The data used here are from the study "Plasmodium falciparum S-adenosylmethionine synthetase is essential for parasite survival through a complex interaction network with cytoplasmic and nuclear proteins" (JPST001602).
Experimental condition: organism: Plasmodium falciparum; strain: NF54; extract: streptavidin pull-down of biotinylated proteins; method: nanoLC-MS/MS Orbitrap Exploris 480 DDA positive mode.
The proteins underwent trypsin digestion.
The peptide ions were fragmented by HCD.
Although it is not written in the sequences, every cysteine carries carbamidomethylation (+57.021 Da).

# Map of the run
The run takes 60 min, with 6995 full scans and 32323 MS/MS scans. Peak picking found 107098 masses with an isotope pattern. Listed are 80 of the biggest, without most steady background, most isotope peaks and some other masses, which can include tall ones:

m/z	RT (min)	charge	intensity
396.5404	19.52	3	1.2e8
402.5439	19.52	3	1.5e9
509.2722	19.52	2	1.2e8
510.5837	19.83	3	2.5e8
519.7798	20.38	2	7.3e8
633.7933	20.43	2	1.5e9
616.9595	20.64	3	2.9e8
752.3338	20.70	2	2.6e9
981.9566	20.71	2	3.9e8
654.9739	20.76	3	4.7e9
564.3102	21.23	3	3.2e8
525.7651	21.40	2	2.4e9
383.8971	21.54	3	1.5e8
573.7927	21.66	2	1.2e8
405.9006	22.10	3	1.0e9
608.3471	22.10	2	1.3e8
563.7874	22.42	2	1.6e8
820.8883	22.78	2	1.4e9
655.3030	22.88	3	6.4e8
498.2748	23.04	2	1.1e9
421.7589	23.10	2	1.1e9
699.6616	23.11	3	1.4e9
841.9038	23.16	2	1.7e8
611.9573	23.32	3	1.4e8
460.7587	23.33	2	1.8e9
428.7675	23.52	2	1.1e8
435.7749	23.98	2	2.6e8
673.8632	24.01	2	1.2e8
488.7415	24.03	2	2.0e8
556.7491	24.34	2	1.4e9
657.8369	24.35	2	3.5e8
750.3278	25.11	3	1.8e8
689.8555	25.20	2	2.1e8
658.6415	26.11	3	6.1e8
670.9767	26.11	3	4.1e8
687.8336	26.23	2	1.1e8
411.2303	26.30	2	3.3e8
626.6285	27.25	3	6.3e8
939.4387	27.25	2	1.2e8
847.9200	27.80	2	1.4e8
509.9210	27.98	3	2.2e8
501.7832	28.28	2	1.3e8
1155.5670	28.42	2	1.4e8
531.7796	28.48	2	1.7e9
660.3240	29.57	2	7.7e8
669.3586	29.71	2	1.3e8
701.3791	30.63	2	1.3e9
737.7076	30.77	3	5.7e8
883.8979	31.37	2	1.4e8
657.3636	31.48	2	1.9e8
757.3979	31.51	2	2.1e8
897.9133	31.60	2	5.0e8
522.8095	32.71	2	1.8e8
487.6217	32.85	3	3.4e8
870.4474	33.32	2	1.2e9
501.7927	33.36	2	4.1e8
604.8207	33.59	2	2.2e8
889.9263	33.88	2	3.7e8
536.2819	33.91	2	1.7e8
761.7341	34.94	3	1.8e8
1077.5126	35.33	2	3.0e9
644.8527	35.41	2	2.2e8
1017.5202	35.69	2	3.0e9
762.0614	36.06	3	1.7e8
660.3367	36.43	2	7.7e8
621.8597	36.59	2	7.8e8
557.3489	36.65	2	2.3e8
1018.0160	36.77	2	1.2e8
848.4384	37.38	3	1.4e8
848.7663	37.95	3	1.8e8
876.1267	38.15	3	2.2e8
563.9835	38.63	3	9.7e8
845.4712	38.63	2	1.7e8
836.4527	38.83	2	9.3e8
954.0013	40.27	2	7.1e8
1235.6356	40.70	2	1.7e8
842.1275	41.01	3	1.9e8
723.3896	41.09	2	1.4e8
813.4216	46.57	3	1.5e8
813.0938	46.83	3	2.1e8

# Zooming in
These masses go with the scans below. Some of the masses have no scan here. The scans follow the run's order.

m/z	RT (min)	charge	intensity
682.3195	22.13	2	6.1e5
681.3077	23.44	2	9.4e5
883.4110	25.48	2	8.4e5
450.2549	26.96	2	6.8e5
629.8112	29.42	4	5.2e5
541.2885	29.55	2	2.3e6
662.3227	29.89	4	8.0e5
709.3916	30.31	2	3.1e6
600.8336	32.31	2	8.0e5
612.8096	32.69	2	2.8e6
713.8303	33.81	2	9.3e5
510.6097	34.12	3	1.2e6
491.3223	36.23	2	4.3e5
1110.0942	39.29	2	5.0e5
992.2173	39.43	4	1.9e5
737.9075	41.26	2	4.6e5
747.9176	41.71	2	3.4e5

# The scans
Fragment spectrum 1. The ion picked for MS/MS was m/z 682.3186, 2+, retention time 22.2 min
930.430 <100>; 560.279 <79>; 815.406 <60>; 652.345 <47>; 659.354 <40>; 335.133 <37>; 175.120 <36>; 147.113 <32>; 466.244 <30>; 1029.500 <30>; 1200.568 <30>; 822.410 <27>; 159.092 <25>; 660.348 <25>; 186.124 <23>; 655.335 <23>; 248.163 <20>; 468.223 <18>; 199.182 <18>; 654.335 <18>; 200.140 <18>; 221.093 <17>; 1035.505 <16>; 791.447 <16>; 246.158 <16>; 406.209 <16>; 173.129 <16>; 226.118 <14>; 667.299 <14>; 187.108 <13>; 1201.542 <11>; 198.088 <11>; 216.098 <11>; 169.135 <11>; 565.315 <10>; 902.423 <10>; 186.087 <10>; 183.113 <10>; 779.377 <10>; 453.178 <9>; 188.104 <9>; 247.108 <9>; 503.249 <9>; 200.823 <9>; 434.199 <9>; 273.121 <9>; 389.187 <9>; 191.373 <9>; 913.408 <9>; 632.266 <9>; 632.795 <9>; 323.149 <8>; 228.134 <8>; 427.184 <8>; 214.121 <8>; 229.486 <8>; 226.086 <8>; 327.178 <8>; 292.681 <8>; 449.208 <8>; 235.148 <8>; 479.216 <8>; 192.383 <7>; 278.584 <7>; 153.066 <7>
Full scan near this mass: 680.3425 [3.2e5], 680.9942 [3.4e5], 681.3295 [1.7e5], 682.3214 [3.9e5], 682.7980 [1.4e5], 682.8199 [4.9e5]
Candidate: YGNVDYSVYQR
Confidence: 0.99
Annotation:
y7 930.43
y6 815.41
y5 652.35
b3 335.13
y1 175.12
y3 466.24
y8 1029.50
y10 1200.57
b2 221.09
a4 406.21
y4 565.32
b4 434.20
y7-NH3 913.41
y3-NH3 449.21

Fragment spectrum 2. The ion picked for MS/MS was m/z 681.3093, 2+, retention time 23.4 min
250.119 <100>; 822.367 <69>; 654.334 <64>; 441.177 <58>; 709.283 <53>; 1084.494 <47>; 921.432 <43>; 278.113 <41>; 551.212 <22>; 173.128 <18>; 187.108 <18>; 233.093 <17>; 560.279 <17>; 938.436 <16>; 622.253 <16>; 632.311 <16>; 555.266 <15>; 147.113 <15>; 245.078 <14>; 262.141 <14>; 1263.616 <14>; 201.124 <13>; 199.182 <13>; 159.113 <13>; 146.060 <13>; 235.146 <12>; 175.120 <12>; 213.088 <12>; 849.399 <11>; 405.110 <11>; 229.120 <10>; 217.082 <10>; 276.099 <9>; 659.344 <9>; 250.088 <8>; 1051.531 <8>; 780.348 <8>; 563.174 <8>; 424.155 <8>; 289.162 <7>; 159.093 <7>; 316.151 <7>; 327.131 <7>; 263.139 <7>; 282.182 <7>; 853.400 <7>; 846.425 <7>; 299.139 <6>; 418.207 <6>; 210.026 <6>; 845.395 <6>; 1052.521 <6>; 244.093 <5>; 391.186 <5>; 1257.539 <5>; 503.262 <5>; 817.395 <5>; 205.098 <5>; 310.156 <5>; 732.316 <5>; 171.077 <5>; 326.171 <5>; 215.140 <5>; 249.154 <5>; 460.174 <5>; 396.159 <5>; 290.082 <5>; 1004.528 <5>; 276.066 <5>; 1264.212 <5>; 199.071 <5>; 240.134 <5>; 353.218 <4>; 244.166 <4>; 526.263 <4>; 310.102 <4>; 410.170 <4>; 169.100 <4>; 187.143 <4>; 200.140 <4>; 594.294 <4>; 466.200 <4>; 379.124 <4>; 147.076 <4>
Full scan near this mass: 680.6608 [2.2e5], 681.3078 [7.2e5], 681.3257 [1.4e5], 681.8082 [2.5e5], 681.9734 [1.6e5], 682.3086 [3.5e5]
Candidate: NYYVISACEDK
Confidence: 0.99
Annotation:
a2 250.12
y7 822.37
b3 441.18
y6 709.28
y9 1084.49
y8 921.43
b2 278.11
y4 551.21
int(IS-CO) 173.13
y5 622.25
y1 147.11
int(ED) 245.08
y2 262.14
int(IS) 201.12
int(YV-CO) 235.15
int(CED) 405.11
int(ED-CO) 217.08
b3-NH3 424.16
int(YV) 263.14
y3 391.19
int(CE) 290.08

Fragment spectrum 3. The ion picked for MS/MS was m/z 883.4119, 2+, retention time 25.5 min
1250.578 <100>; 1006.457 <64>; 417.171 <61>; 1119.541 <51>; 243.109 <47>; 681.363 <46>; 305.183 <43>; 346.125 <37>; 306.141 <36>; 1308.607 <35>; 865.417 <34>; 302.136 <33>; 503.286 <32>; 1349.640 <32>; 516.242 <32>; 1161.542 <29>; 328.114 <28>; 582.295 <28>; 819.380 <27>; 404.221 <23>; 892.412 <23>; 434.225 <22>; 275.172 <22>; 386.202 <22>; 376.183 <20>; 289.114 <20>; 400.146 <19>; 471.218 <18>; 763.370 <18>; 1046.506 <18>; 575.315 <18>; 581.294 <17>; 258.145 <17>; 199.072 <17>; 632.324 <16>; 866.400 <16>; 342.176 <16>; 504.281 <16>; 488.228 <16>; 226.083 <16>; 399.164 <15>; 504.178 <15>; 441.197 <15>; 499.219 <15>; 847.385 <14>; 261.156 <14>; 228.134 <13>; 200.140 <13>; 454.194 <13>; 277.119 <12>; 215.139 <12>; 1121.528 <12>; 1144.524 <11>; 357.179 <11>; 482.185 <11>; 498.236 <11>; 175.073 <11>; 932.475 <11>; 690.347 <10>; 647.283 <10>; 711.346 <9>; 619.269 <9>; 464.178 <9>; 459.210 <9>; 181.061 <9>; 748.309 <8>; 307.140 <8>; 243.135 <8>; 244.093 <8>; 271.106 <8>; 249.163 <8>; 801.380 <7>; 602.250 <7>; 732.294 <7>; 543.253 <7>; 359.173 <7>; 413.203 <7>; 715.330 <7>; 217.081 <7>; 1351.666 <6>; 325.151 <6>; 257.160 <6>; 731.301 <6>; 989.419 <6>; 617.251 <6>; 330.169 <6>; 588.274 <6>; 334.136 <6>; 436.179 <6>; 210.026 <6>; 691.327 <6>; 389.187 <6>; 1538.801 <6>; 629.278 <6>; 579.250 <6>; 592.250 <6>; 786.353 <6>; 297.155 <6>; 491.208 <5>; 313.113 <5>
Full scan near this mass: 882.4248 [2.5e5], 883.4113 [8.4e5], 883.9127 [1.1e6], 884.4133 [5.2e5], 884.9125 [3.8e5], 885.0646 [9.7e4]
Candidate: SSNQVMINEMEVEQK
Confidence: 0.99
Annotation:
y10 1250.58
y8 1006.46
b4 417.17
y9 1119.54
y4 503.29
y11 1349.64
b5 516.24
y3 404.22
y7 892.41
y2 275.17
y3-H2O 386.20
b3 289.11
b4-NH3 400.15
y6 763.37
y2-NH3 258.15
y5 632.32
int(NQV) 342.18
b4-H2O 399.16
int(NEME) 504.18
b5-NH3 499.22
int(INE) 357.18
b5-H2O 498.24
b2 175.07
b6 647.28
b3-H2O 271.11
int(QVM) 359.17
y2-H2O 257.16
y8-NH3 989.42
b6-H2O 629.28

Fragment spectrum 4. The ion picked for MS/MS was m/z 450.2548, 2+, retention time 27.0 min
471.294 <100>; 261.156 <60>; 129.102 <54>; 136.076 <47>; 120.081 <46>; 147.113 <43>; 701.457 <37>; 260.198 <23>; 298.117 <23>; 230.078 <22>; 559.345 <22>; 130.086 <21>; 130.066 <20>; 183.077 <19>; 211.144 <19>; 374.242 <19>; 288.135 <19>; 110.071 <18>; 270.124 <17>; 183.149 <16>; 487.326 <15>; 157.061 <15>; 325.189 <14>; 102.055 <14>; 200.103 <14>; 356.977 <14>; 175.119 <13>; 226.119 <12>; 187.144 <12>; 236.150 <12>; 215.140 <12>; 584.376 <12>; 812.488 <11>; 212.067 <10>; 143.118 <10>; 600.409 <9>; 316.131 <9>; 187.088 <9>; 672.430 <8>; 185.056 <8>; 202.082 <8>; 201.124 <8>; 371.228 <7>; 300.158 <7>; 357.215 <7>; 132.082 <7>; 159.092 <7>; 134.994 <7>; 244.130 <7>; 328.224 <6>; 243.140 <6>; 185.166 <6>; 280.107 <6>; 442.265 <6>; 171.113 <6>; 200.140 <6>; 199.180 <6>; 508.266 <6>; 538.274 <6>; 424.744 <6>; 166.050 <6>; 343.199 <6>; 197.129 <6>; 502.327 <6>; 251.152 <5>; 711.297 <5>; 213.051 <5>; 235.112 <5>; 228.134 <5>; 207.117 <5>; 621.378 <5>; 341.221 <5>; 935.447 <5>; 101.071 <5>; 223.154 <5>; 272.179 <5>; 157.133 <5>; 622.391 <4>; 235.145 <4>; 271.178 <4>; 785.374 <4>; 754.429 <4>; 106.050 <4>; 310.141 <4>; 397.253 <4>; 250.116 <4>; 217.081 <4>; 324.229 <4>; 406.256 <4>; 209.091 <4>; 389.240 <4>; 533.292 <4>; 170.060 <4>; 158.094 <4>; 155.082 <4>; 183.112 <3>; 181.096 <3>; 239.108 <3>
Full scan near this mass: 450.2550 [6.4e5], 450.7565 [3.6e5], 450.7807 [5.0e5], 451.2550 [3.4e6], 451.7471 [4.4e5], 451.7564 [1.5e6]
Candidate: EWIPINK
Confidence: 0.85
Could also be: something else (0.15)
Annotation:
y4 471.29
y2 261.16
y1-H2O 129.10
y1 147.11
b2-H2O 298.12
y1-NH3 130.09
y3 374.24
a2 288.14
int(PIN) 325.19
a1 102.06
y4²⁺ 236.15
y5 584.38
b2 316.13
y3-NH3 357.22
imm W 159.09
y2-NH3 244.13
int(IPI) 324.23

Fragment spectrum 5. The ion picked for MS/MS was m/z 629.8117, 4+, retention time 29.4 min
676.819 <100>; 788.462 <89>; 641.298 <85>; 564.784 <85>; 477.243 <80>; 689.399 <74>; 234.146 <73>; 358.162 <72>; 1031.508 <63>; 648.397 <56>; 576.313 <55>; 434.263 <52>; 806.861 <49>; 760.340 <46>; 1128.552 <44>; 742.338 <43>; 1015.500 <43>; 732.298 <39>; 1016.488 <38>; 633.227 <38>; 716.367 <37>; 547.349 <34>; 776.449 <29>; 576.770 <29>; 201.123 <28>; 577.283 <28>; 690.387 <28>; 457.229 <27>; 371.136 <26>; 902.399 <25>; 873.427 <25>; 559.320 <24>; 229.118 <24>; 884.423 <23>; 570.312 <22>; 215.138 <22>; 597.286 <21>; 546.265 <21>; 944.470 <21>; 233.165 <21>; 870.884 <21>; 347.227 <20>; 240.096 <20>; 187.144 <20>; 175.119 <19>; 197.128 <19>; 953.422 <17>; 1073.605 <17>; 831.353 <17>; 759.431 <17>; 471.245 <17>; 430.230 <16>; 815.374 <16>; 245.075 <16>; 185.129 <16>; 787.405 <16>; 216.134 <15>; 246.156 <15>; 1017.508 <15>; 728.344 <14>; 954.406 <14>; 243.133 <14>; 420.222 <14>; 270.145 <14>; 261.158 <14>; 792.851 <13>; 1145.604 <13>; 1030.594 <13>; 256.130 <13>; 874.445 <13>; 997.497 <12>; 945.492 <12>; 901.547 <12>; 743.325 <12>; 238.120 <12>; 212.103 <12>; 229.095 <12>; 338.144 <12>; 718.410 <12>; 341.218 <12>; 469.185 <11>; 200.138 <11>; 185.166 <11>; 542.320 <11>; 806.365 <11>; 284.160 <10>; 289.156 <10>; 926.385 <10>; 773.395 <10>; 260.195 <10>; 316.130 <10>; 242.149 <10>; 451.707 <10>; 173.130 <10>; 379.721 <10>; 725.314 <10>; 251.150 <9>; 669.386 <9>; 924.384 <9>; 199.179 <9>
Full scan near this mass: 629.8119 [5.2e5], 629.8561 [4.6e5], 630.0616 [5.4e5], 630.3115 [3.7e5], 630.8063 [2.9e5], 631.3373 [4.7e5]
Candidate: MRDDDVVAIHEAMEQQTISISK
Confidence: 0.99
Annotation:
b12²⁺ 676.82
b11²⁺ 641.30
y2 234.15
y6 648.40
y4 434.26
b14²⁺ 806.86
b13²⁺ 742.34
b9 1015.50
b6 732.30
b5 633.23
y5 547.35
y7 776.45
b10²⁺ 576.77
b8 902.40
b15²⁺ 870.88
y3 347.23
b7 831.35
y7-NH3 759.43
int(QTIS) 430.23
y2-H2O 216.13
b9-H2O 997.50
int(HEA) 338.14
int(HEAM) 469.19
b8²⁺ 451.71
y7-H2O²⁺ 379.72
Probable co-eluting peptide: IDEIVLVGGSTR, 2+, precursor 629.86. Ions: y1 175.12, b2 229.12, b3 358.16, y4 420.22, b4 471.25, y5 477.24, b5 570.31, y6 576.31, y7 689.40, y8 788.46, y9 901.55, y10 1030.59

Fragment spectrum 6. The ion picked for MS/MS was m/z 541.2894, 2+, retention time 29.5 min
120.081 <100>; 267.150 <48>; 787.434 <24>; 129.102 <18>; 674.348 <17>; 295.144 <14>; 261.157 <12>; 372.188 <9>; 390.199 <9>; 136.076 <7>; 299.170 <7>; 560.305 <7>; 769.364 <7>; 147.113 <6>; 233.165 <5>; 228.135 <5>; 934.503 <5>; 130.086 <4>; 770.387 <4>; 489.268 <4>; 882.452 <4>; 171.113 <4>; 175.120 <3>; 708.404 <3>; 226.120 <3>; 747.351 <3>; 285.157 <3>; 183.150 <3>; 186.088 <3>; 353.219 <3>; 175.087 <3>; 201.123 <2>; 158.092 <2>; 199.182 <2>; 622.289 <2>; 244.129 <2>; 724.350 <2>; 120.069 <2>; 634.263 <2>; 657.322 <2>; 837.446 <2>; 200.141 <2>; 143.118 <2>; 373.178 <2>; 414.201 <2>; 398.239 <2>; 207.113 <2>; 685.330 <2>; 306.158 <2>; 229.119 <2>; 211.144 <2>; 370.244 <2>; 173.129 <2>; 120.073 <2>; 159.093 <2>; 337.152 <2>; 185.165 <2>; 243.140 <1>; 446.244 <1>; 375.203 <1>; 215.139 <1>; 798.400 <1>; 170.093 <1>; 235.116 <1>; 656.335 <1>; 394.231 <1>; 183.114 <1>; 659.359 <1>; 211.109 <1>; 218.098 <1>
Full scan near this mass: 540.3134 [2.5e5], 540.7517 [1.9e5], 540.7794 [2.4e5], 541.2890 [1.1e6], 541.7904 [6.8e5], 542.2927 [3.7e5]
Candidate: FFLNAVENK
Confidence: 0.99
Annotation:
imm F 120.08
a2 267.15
y7 787.43
y1-H2O 129.10
y6 674.35
b2 295.14
y2 261.16
y3-H2O 372.19
y3 390.20
int(LNA) 299.17
y5 560.31
y1 147.11
int(LN) 228.14
y8 934.50
y1-NH3 130.09
y4 489.27
int(AV) 171.11
int(NAV) 285.16
int(NA) 186.09
int(VE-CO) 201.12
int(NA-CO) 158.09
y2-NH3 244.13
y6-NH3 657.32
int(LN-CO) 200.14
int(AV-CO) 143.12
int(NAVE) 414.20
int(LNAV) 398.24
int(VE) 229.12
int(FLNA) 446.24
int(FLN) 375.20
y6-H2O 656.34
int(VE-H2O) 211.11

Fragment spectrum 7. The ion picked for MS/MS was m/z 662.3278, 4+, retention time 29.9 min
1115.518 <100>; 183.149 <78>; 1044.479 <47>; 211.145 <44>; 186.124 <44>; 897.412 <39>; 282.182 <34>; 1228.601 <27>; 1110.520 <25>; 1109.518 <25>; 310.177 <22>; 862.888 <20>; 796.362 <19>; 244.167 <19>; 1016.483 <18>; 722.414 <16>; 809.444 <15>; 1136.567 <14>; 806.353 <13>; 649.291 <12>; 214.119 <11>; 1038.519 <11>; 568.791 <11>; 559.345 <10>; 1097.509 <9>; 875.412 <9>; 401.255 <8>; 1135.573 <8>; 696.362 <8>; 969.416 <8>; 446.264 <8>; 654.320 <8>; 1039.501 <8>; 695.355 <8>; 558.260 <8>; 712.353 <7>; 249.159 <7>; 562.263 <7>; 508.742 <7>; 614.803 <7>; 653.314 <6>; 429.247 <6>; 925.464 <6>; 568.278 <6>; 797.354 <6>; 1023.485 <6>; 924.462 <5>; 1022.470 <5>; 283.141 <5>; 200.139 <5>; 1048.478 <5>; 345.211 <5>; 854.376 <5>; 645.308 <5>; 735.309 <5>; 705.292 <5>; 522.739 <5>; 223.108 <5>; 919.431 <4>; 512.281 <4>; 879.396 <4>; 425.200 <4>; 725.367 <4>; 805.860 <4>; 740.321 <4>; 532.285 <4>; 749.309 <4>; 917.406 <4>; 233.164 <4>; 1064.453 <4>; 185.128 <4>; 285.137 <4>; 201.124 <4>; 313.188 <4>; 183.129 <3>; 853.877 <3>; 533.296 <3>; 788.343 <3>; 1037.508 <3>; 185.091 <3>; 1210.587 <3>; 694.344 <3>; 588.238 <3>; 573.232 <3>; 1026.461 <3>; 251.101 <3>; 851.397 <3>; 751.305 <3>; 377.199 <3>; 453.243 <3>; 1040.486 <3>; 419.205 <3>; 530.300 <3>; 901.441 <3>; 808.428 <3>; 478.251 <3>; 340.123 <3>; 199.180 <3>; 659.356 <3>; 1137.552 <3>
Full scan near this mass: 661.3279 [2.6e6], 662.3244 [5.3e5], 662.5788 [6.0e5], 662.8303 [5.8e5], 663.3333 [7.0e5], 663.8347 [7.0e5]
Candidate: TTIHSFDDNNNHTINISYLTTPK
Confidence: 0.99
Annotation:
b18²⁺ 1044.48
b15²⁺ 862.89
y2 244.17
y6 722.41
y7 809.44
y5 559.35
y19²⁺ 1097.51
y4 446.26
b14-NH3²⁺ 797.35
y3 345.21
b15-NH3²⁺ 854.38
b16²⁺ 919.43
b14²⁺ 805.86
b13-H2O²⁺ 740.32
b8 917.41
b15-H2O²⁺ 853.88
b2-H2O 185.09
b4 453.24
y14²⁺ 808.43

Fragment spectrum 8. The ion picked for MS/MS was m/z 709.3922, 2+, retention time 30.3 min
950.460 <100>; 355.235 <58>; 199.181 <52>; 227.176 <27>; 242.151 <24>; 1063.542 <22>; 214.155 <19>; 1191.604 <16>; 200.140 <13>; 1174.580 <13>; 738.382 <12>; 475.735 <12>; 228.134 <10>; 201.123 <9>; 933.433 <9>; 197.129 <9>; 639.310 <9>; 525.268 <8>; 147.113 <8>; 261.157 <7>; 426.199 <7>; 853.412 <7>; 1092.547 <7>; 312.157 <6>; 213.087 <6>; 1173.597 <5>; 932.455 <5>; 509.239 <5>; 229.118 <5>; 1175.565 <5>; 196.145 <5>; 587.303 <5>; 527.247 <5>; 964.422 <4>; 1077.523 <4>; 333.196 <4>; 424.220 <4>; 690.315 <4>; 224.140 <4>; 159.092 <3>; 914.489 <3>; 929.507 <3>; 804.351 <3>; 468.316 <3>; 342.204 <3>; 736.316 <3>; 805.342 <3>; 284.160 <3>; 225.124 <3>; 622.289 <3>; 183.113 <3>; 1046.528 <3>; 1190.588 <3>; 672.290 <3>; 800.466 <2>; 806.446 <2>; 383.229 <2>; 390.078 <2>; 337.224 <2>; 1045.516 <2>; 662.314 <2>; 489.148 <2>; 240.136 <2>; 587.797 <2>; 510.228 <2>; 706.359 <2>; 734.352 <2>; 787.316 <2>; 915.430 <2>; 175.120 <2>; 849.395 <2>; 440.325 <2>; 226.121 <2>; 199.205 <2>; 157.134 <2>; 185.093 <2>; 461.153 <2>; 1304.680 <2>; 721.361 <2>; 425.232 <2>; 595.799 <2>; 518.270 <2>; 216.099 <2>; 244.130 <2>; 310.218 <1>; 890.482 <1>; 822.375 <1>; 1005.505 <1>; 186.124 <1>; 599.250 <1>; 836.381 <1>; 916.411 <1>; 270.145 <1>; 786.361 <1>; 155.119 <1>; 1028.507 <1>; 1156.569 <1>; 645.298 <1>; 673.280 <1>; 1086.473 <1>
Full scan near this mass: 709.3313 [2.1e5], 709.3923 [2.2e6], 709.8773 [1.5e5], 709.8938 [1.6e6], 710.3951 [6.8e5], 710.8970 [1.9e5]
Candidate: IIQLPDVNTYNK
Confidence: 0.99
Annotation:
y8 950.46
b3 355.24
a2 199.18
b2 227.18
int(IQ) 242.15
y9 1063.54
int(IQ-CO) 214.16
y10 1191.60
y10-NH3 1174.58
y6 738.38
y8²⁺ 475.74
y8-NH3 933.43
y5 639.31
y4 525.27
y1 147.11
y2 261.16
int(PDVN) 426.20
y7 853.41
int(PDV) 312.16
int(PD) 213.09
y10-H2O 1173.60
y8-H2O 932.46
y10-H2O²⁺ 587.30
int(PDVNT) 527.25
y3 424.22
int(PDVNTY) 690.32
b4 468.32
y5-NH3 622.29
y9-NH3 1046.53
b3-H2O 337.22
y10-NH3²⁺ 587.80
a4 440.33
int(PD-CO) 185.09
y11 1304.68
y6-NH3 721.36
int(NT) 216.10
y2-NH3 244.13
y7-NH3 836.38

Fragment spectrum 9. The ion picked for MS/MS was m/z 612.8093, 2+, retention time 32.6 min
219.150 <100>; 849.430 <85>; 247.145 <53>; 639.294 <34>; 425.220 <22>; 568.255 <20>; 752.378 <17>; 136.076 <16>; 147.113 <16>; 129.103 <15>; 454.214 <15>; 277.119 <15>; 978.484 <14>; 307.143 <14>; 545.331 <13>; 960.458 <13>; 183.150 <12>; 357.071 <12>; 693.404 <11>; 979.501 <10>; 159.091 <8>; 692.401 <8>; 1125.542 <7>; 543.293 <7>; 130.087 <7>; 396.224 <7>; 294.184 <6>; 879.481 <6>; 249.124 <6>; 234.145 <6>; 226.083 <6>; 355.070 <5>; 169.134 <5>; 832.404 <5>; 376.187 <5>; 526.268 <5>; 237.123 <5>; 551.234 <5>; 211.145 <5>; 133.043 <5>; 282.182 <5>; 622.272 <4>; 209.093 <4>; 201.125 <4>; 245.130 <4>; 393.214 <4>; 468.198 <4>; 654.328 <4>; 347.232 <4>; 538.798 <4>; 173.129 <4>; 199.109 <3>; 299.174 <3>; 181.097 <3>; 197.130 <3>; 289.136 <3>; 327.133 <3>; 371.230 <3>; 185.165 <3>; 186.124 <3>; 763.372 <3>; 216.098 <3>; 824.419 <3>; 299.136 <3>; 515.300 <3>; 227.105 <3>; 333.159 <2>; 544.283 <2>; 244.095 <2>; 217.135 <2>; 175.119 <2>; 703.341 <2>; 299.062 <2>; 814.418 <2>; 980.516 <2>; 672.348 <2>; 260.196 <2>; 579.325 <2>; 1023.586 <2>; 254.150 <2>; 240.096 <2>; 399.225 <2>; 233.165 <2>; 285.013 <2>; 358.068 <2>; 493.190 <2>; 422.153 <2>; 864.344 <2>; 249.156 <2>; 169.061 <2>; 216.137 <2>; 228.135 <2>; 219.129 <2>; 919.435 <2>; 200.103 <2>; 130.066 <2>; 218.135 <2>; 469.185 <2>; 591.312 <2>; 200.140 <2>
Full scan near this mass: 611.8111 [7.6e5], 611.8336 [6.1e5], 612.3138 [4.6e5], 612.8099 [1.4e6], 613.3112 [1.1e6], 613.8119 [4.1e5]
Candidate: VFEPLANFCK
Confidence: 0.99
Annotation:
a2 219.15
y7 849.43
b2 247.15
y5 639.29
y7²⁺ 425.22
y4 568.26
y6 752.38
y1 147.11
y1-H2O 129.10
y3 454.21
int(FE) 277.12
y8 978.48
y2 307.14
y8-H2O 960.46
int(PL-CO) 183.15
y9 1125.54
int(PLANF) 543.29
y1-NH3 130.09
int(PLAN) 396.22
int(FE-CO) 249.12
y7-NH3 832.40
b3 376.19
y4-NH3 551.23
int(PL) 211.15
imm C(cam) 133.04
int(PLA) 282.18
y5-NH3 622.27
int(EP-H2O) 209.09
int(EP-CO) 199.11
int(LAN) 299.17
int(EP) 227.11
int(ANF) 333.16
int(ANFC) 493.19
int(NFC) 422.15

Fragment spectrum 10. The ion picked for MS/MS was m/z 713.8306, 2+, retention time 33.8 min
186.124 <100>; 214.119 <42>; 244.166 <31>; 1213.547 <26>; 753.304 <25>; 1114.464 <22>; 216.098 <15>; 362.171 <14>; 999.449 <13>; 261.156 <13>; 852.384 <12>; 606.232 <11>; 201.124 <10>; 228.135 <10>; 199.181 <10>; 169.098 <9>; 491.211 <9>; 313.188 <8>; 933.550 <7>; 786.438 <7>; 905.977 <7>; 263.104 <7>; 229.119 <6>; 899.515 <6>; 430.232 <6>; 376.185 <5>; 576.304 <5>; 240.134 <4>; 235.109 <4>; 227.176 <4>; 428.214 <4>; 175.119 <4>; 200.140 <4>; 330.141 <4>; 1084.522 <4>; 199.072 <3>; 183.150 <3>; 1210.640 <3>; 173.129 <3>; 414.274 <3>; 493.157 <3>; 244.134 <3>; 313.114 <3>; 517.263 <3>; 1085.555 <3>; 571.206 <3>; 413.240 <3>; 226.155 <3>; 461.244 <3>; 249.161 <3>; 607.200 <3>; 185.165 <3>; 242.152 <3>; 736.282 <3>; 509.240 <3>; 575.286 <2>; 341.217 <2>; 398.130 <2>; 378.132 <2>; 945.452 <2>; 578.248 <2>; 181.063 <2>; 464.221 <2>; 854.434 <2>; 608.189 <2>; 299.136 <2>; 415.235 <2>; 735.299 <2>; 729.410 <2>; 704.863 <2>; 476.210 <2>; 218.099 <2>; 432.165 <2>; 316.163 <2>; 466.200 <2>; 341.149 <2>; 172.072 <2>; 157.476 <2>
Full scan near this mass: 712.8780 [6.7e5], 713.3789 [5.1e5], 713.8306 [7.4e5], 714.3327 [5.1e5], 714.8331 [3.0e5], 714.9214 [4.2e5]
Candidate: NVVDFVFDDDNK
Confidence: 0.99
Annotation:
a2 186.12
b2 214.12
y10 1213.55
y6 753.30
y9 1114.46
int(VDF) 362.17
y8 999.45
y2 261.16
y7 852.38
y5 606.23
y4 491.21
b3 313.19
int(DF) 263.10
y3 376.19
int(DF-CO) 235.11
b4 428.21
int(FDDD) 493.16
int(VVDF) 461.24
y6-NH3 736.28
int(DFVF) 509.24
b5 575.29
int(FDD) 378.13
y6-H2O 735.30

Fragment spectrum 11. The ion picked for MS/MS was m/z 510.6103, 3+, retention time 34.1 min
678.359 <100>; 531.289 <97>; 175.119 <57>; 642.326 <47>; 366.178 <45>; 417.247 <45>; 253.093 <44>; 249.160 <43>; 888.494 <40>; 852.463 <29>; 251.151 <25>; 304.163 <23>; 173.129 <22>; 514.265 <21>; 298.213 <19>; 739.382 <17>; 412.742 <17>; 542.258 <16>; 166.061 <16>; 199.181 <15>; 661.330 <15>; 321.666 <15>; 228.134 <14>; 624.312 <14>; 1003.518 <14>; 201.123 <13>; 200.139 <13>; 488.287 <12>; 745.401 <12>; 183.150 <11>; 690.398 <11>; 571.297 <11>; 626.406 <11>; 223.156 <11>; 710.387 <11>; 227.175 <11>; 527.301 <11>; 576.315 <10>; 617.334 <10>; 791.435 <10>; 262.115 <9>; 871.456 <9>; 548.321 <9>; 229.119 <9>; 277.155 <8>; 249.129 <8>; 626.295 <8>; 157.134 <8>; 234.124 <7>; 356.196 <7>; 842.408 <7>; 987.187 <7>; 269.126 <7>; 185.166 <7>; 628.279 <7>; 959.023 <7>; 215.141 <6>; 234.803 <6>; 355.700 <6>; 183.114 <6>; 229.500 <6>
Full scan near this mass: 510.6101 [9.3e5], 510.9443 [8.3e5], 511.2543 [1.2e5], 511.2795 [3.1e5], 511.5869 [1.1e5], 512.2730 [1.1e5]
Candidate: YIIHDPLFNLER
Confidence: 0.99
Annotation:
y5 678.36
y4 531.29
y1 175.12
b5 642.33
int(IHD) 366.18
y3 417.25
int(HD) 253.09
a2 249.16
y7 888.49
b7 852.46
int(IH) 251.15
y2 304.16
y4-NH3 514.27
b6 739.38
int(II-CO) 199.18
y5-NH3 661.33
b5²⁺ 321.67
int(NL) 228.13
b5-H2O 624.31
y8 1003.52
int(NL-CO) 200.14
int(LFNL) 488.29
int(IH-CO) 223.16
int(II) 227.18
b4 527.30
y6 791.44
b2 277.16

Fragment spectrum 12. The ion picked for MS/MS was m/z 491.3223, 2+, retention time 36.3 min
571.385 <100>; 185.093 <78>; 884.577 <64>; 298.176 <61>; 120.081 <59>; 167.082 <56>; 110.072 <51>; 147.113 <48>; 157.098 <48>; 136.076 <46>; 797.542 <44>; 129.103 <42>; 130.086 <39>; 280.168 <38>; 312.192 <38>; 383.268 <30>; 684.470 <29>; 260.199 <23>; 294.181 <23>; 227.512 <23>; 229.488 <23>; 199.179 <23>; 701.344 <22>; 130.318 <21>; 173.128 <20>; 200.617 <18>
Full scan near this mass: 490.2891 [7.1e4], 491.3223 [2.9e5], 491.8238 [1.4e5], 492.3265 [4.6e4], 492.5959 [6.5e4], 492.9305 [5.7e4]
Candidate: PSLLPTILK
Confidence: 0.99
Annotation:
y5 571.39
b2 185.09
y8 884.58
b3 298.18
b2-H2O 167.08
y1 147.11
a2 157.10
y7 797.54
y1-H2O 129.10
y1-NH3 130.09
b3-H2O 280.17
int(LPT) 312.19
y6 684.47
y2 260.20
int(LPT-H2O) 294.18

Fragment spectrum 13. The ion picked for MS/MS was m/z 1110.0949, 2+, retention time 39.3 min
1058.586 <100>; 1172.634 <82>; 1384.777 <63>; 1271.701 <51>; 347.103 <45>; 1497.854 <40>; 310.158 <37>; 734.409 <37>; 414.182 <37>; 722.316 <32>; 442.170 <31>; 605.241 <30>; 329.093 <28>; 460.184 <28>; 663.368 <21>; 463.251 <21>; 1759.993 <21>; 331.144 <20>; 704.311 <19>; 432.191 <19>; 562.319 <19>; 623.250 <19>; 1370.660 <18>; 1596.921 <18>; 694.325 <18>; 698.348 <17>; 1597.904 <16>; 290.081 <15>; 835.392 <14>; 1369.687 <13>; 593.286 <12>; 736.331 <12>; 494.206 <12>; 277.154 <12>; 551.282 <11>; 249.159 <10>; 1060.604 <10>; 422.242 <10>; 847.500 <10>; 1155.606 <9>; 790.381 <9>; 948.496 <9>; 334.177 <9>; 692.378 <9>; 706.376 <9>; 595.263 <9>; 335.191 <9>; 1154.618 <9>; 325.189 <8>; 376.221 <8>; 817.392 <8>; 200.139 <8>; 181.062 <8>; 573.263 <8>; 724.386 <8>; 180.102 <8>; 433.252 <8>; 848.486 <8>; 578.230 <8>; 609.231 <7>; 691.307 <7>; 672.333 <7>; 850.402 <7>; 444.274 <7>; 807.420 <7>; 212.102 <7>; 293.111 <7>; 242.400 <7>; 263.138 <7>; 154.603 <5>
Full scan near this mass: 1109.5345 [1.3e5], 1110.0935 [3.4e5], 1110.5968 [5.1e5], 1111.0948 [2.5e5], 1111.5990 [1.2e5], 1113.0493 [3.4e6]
Candidate: ECGIYVILVNPNIATVQTSK
Confidence: 0.99
Annotation:
y10 1058.59
y11 1172.63
y13 1384.78
y12 1271.70
b3 347.10
y14 1497.85
y7 734.41
b6 722.32
b4-H2O 442.17
b5-H2O 605.24
b3-H2O 329.09
b4 460.18
y6 663.37
y4 463.25
y16 1759.99
int(CGI) 331.14
b6-H2O 704.31
a4 432.19
y5 562.32
b5 623.25
y15 1596.92
a6 694.33
b2 290.08
b7 835.39
int(CGIY) 494.21
int(IY) 277.15
int(IY-CO) 249.16
y8 847.50
y11-NH3 1155.61
b8 948.50
int(GIY) 334.18
y3 335.19
y11-H2O 1154.62
int(PNI) 325.19
int(IYV) 376.22
b7-H2O 817.39
int(NP) 212.10
int(YV) 263.14

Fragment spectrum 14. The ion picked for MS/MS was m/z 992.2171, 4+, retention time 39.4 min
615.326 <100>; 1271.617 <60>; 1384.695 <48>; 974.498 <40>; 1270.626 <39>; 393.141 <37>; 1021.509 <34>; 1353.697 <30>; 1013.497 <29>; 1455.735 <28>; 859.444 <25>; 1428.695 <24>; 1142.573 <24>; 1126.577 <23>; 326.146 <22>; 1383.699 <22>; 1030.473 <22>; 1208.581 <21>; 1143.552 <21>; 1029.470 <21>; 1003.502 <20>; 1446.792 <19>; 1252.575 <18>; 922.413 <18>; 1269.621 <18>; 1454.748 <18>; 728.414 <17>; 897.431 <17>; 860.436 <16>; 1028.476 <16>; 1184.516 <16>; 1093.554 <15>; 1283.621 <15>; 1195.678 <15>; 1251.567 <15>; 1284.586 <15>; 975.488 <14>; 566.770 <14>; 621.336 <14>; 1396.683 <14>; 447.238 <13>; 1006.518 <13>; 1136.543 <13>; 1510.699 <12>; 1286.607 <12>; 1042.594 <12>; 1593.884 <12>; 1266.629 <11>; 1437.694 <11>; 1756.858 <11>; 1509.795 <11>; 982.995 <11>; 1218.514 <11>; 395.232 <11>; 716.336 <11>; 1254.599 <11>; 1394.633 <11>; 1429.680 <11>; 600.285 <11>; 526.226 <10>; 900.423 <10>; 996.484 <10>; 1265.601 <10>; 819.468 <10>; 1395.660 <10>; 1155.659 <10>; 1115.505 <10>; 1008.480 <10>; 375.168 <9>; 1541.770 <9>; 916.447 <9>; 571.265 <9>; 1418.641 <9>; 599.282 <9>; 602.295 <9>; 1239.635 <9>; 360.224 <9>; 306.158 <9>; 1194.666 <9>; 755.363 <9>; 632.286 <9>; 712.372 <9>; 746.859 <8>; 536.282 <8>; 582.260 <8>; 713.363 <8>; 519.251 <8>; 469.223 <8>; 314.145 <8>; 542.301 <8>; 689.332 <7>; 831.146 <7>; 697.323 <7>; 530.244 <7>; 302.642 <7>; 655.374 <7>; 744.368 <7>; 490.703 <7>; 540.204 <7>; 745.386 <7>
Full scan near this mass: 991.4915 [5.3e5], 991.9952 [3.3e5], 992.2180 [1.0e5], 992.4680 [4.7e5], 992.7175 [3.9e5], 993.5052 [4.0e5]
Candidate: PIPNNPGAGENAFDPVFVKDDDGYDLDSFMIPAHYK
Confidence: 0.90
Annotation:
y5 615.33
b19-NH3²⁺ 974.50
y7 859.44
int(PNN) 326.15
y10 1208.58
y34³⁺ 1252.58
y6 728.41
y9 1093.55
y3 447.24
y8 1006.52
y22²⁺ 1286.61
b19²⁺ 983.00
b14 1394.63
int(PGAGEN) 526.23
b24²⁺ 1265.60
b12-NH3 1115.51
int(PAH) 306.16
b5 536.28
b5-NH3 519.25
int(PAHY) 469.22
b8-NH3 744.37

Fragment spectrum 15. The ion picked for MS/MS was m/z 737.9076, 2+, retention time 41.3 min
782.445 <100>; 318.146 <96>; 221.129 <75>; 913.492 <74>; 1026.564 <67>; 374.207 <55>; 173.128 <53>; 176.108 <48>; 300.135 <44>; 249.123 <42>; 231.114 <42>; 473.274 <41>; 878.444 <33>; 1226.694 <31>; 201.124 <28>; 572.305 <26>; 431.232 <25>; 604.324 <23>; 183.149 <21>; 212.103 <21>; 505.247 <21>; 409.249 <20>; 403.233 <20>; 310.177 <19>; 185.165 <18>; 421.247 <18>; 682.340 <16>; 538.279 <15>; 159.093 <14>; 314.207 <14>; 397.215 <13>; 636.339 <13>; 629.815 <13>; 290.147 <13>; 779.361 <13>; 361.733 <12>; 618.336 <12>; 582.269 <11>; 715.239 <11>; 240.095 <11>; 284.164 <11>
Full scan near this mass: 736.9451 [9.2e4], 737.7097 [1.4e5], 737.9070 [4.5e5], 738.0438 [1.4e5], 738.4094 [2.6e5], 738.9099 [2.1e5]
Candidate: FTSIIMPLYVYK
Confidence: 0.99
Annotation:
y6 782.45
b3-H2O 318.15
a2 221.13
y7 913.49
y8 1026.56
int(PLY) 374.21
int(SI-CO) 173.13
b2 249.12
b2-H2O 231.11
int(PLYV) 473.27
y10 1226.69
int(SI) 201.12
y4 572.31
b4-H2O 431.23
int(MPLY) 505.25
y3 409.25
y2 310.18
int(SII) 314.21
int(PLYVY) 636.34

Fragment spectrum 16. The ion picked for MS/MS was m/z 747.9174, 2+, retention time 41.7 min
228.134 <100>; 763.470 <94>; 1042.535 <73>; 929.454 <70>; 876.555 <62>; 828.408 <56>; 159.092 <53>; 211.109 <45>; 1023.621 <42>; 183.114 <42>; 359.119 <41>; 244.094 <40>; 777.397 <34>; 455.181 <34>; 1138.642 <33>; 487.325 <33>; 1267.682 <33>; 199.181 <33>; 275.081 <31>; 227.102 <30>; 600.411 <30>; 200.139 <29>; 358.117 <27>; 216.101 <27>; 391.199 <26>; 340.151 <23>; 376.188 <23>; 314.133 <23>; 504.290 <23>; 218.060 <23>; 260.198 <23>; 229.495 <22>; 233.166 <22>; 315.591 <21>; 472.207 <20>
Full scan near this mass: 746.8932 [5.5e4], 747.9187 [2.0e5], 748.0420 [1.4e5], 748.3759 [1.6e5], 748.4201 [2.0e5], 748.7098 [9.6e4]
Candidate: LNEDFLYINILK
Confidence: 0.99
Annotation:
b2 228.13
y6 763.47
y7 876.56
b2-NH3 211.11
y8 1023.62
int(NED) 359.12
int(NE) 244.09
b4-NH3 455.18
y9 1138.64
y4 487.33
y10 1267.68
y5 600.41
a2 200.14
int(YIN) 391.20
b3-NH3 340.15
int(DFL) 376.19
y2 260.20
b4 472.21

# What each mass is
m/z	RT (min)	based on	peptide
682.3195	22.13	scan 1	YGNVDYSVYQR
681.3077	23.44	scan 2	NYYVISACEDK
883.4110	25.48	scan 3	SSNQVMINEMEVEQK
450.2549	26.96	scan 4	EWIPINK
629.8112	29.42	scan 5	MRDDDVVAIHEAMEQQTISISK
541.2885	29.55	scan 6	FFLNAVENK
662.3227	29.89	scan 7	TTIHSFDDNNNHTINISYLTTPK
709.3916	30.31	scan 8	IIQLPDVNTYNK
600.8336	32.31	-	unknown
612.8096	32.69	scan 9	VFEPLANFCK
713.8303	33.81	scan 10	NVVDFVFDDDNK
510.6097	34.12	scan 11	YIIHDPLFNLER
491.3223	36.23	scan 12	PSLLPTILK
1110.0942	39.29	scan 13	ECGIYVILVNPNIATVQTSK
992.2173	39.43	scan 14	PIPNNPGAGENAFDPVFVKDDDGYDLDSFMIPAHYK
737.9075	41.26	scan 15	FTSIIMPLYVYK
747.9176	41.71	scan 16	LNEDFLYINILK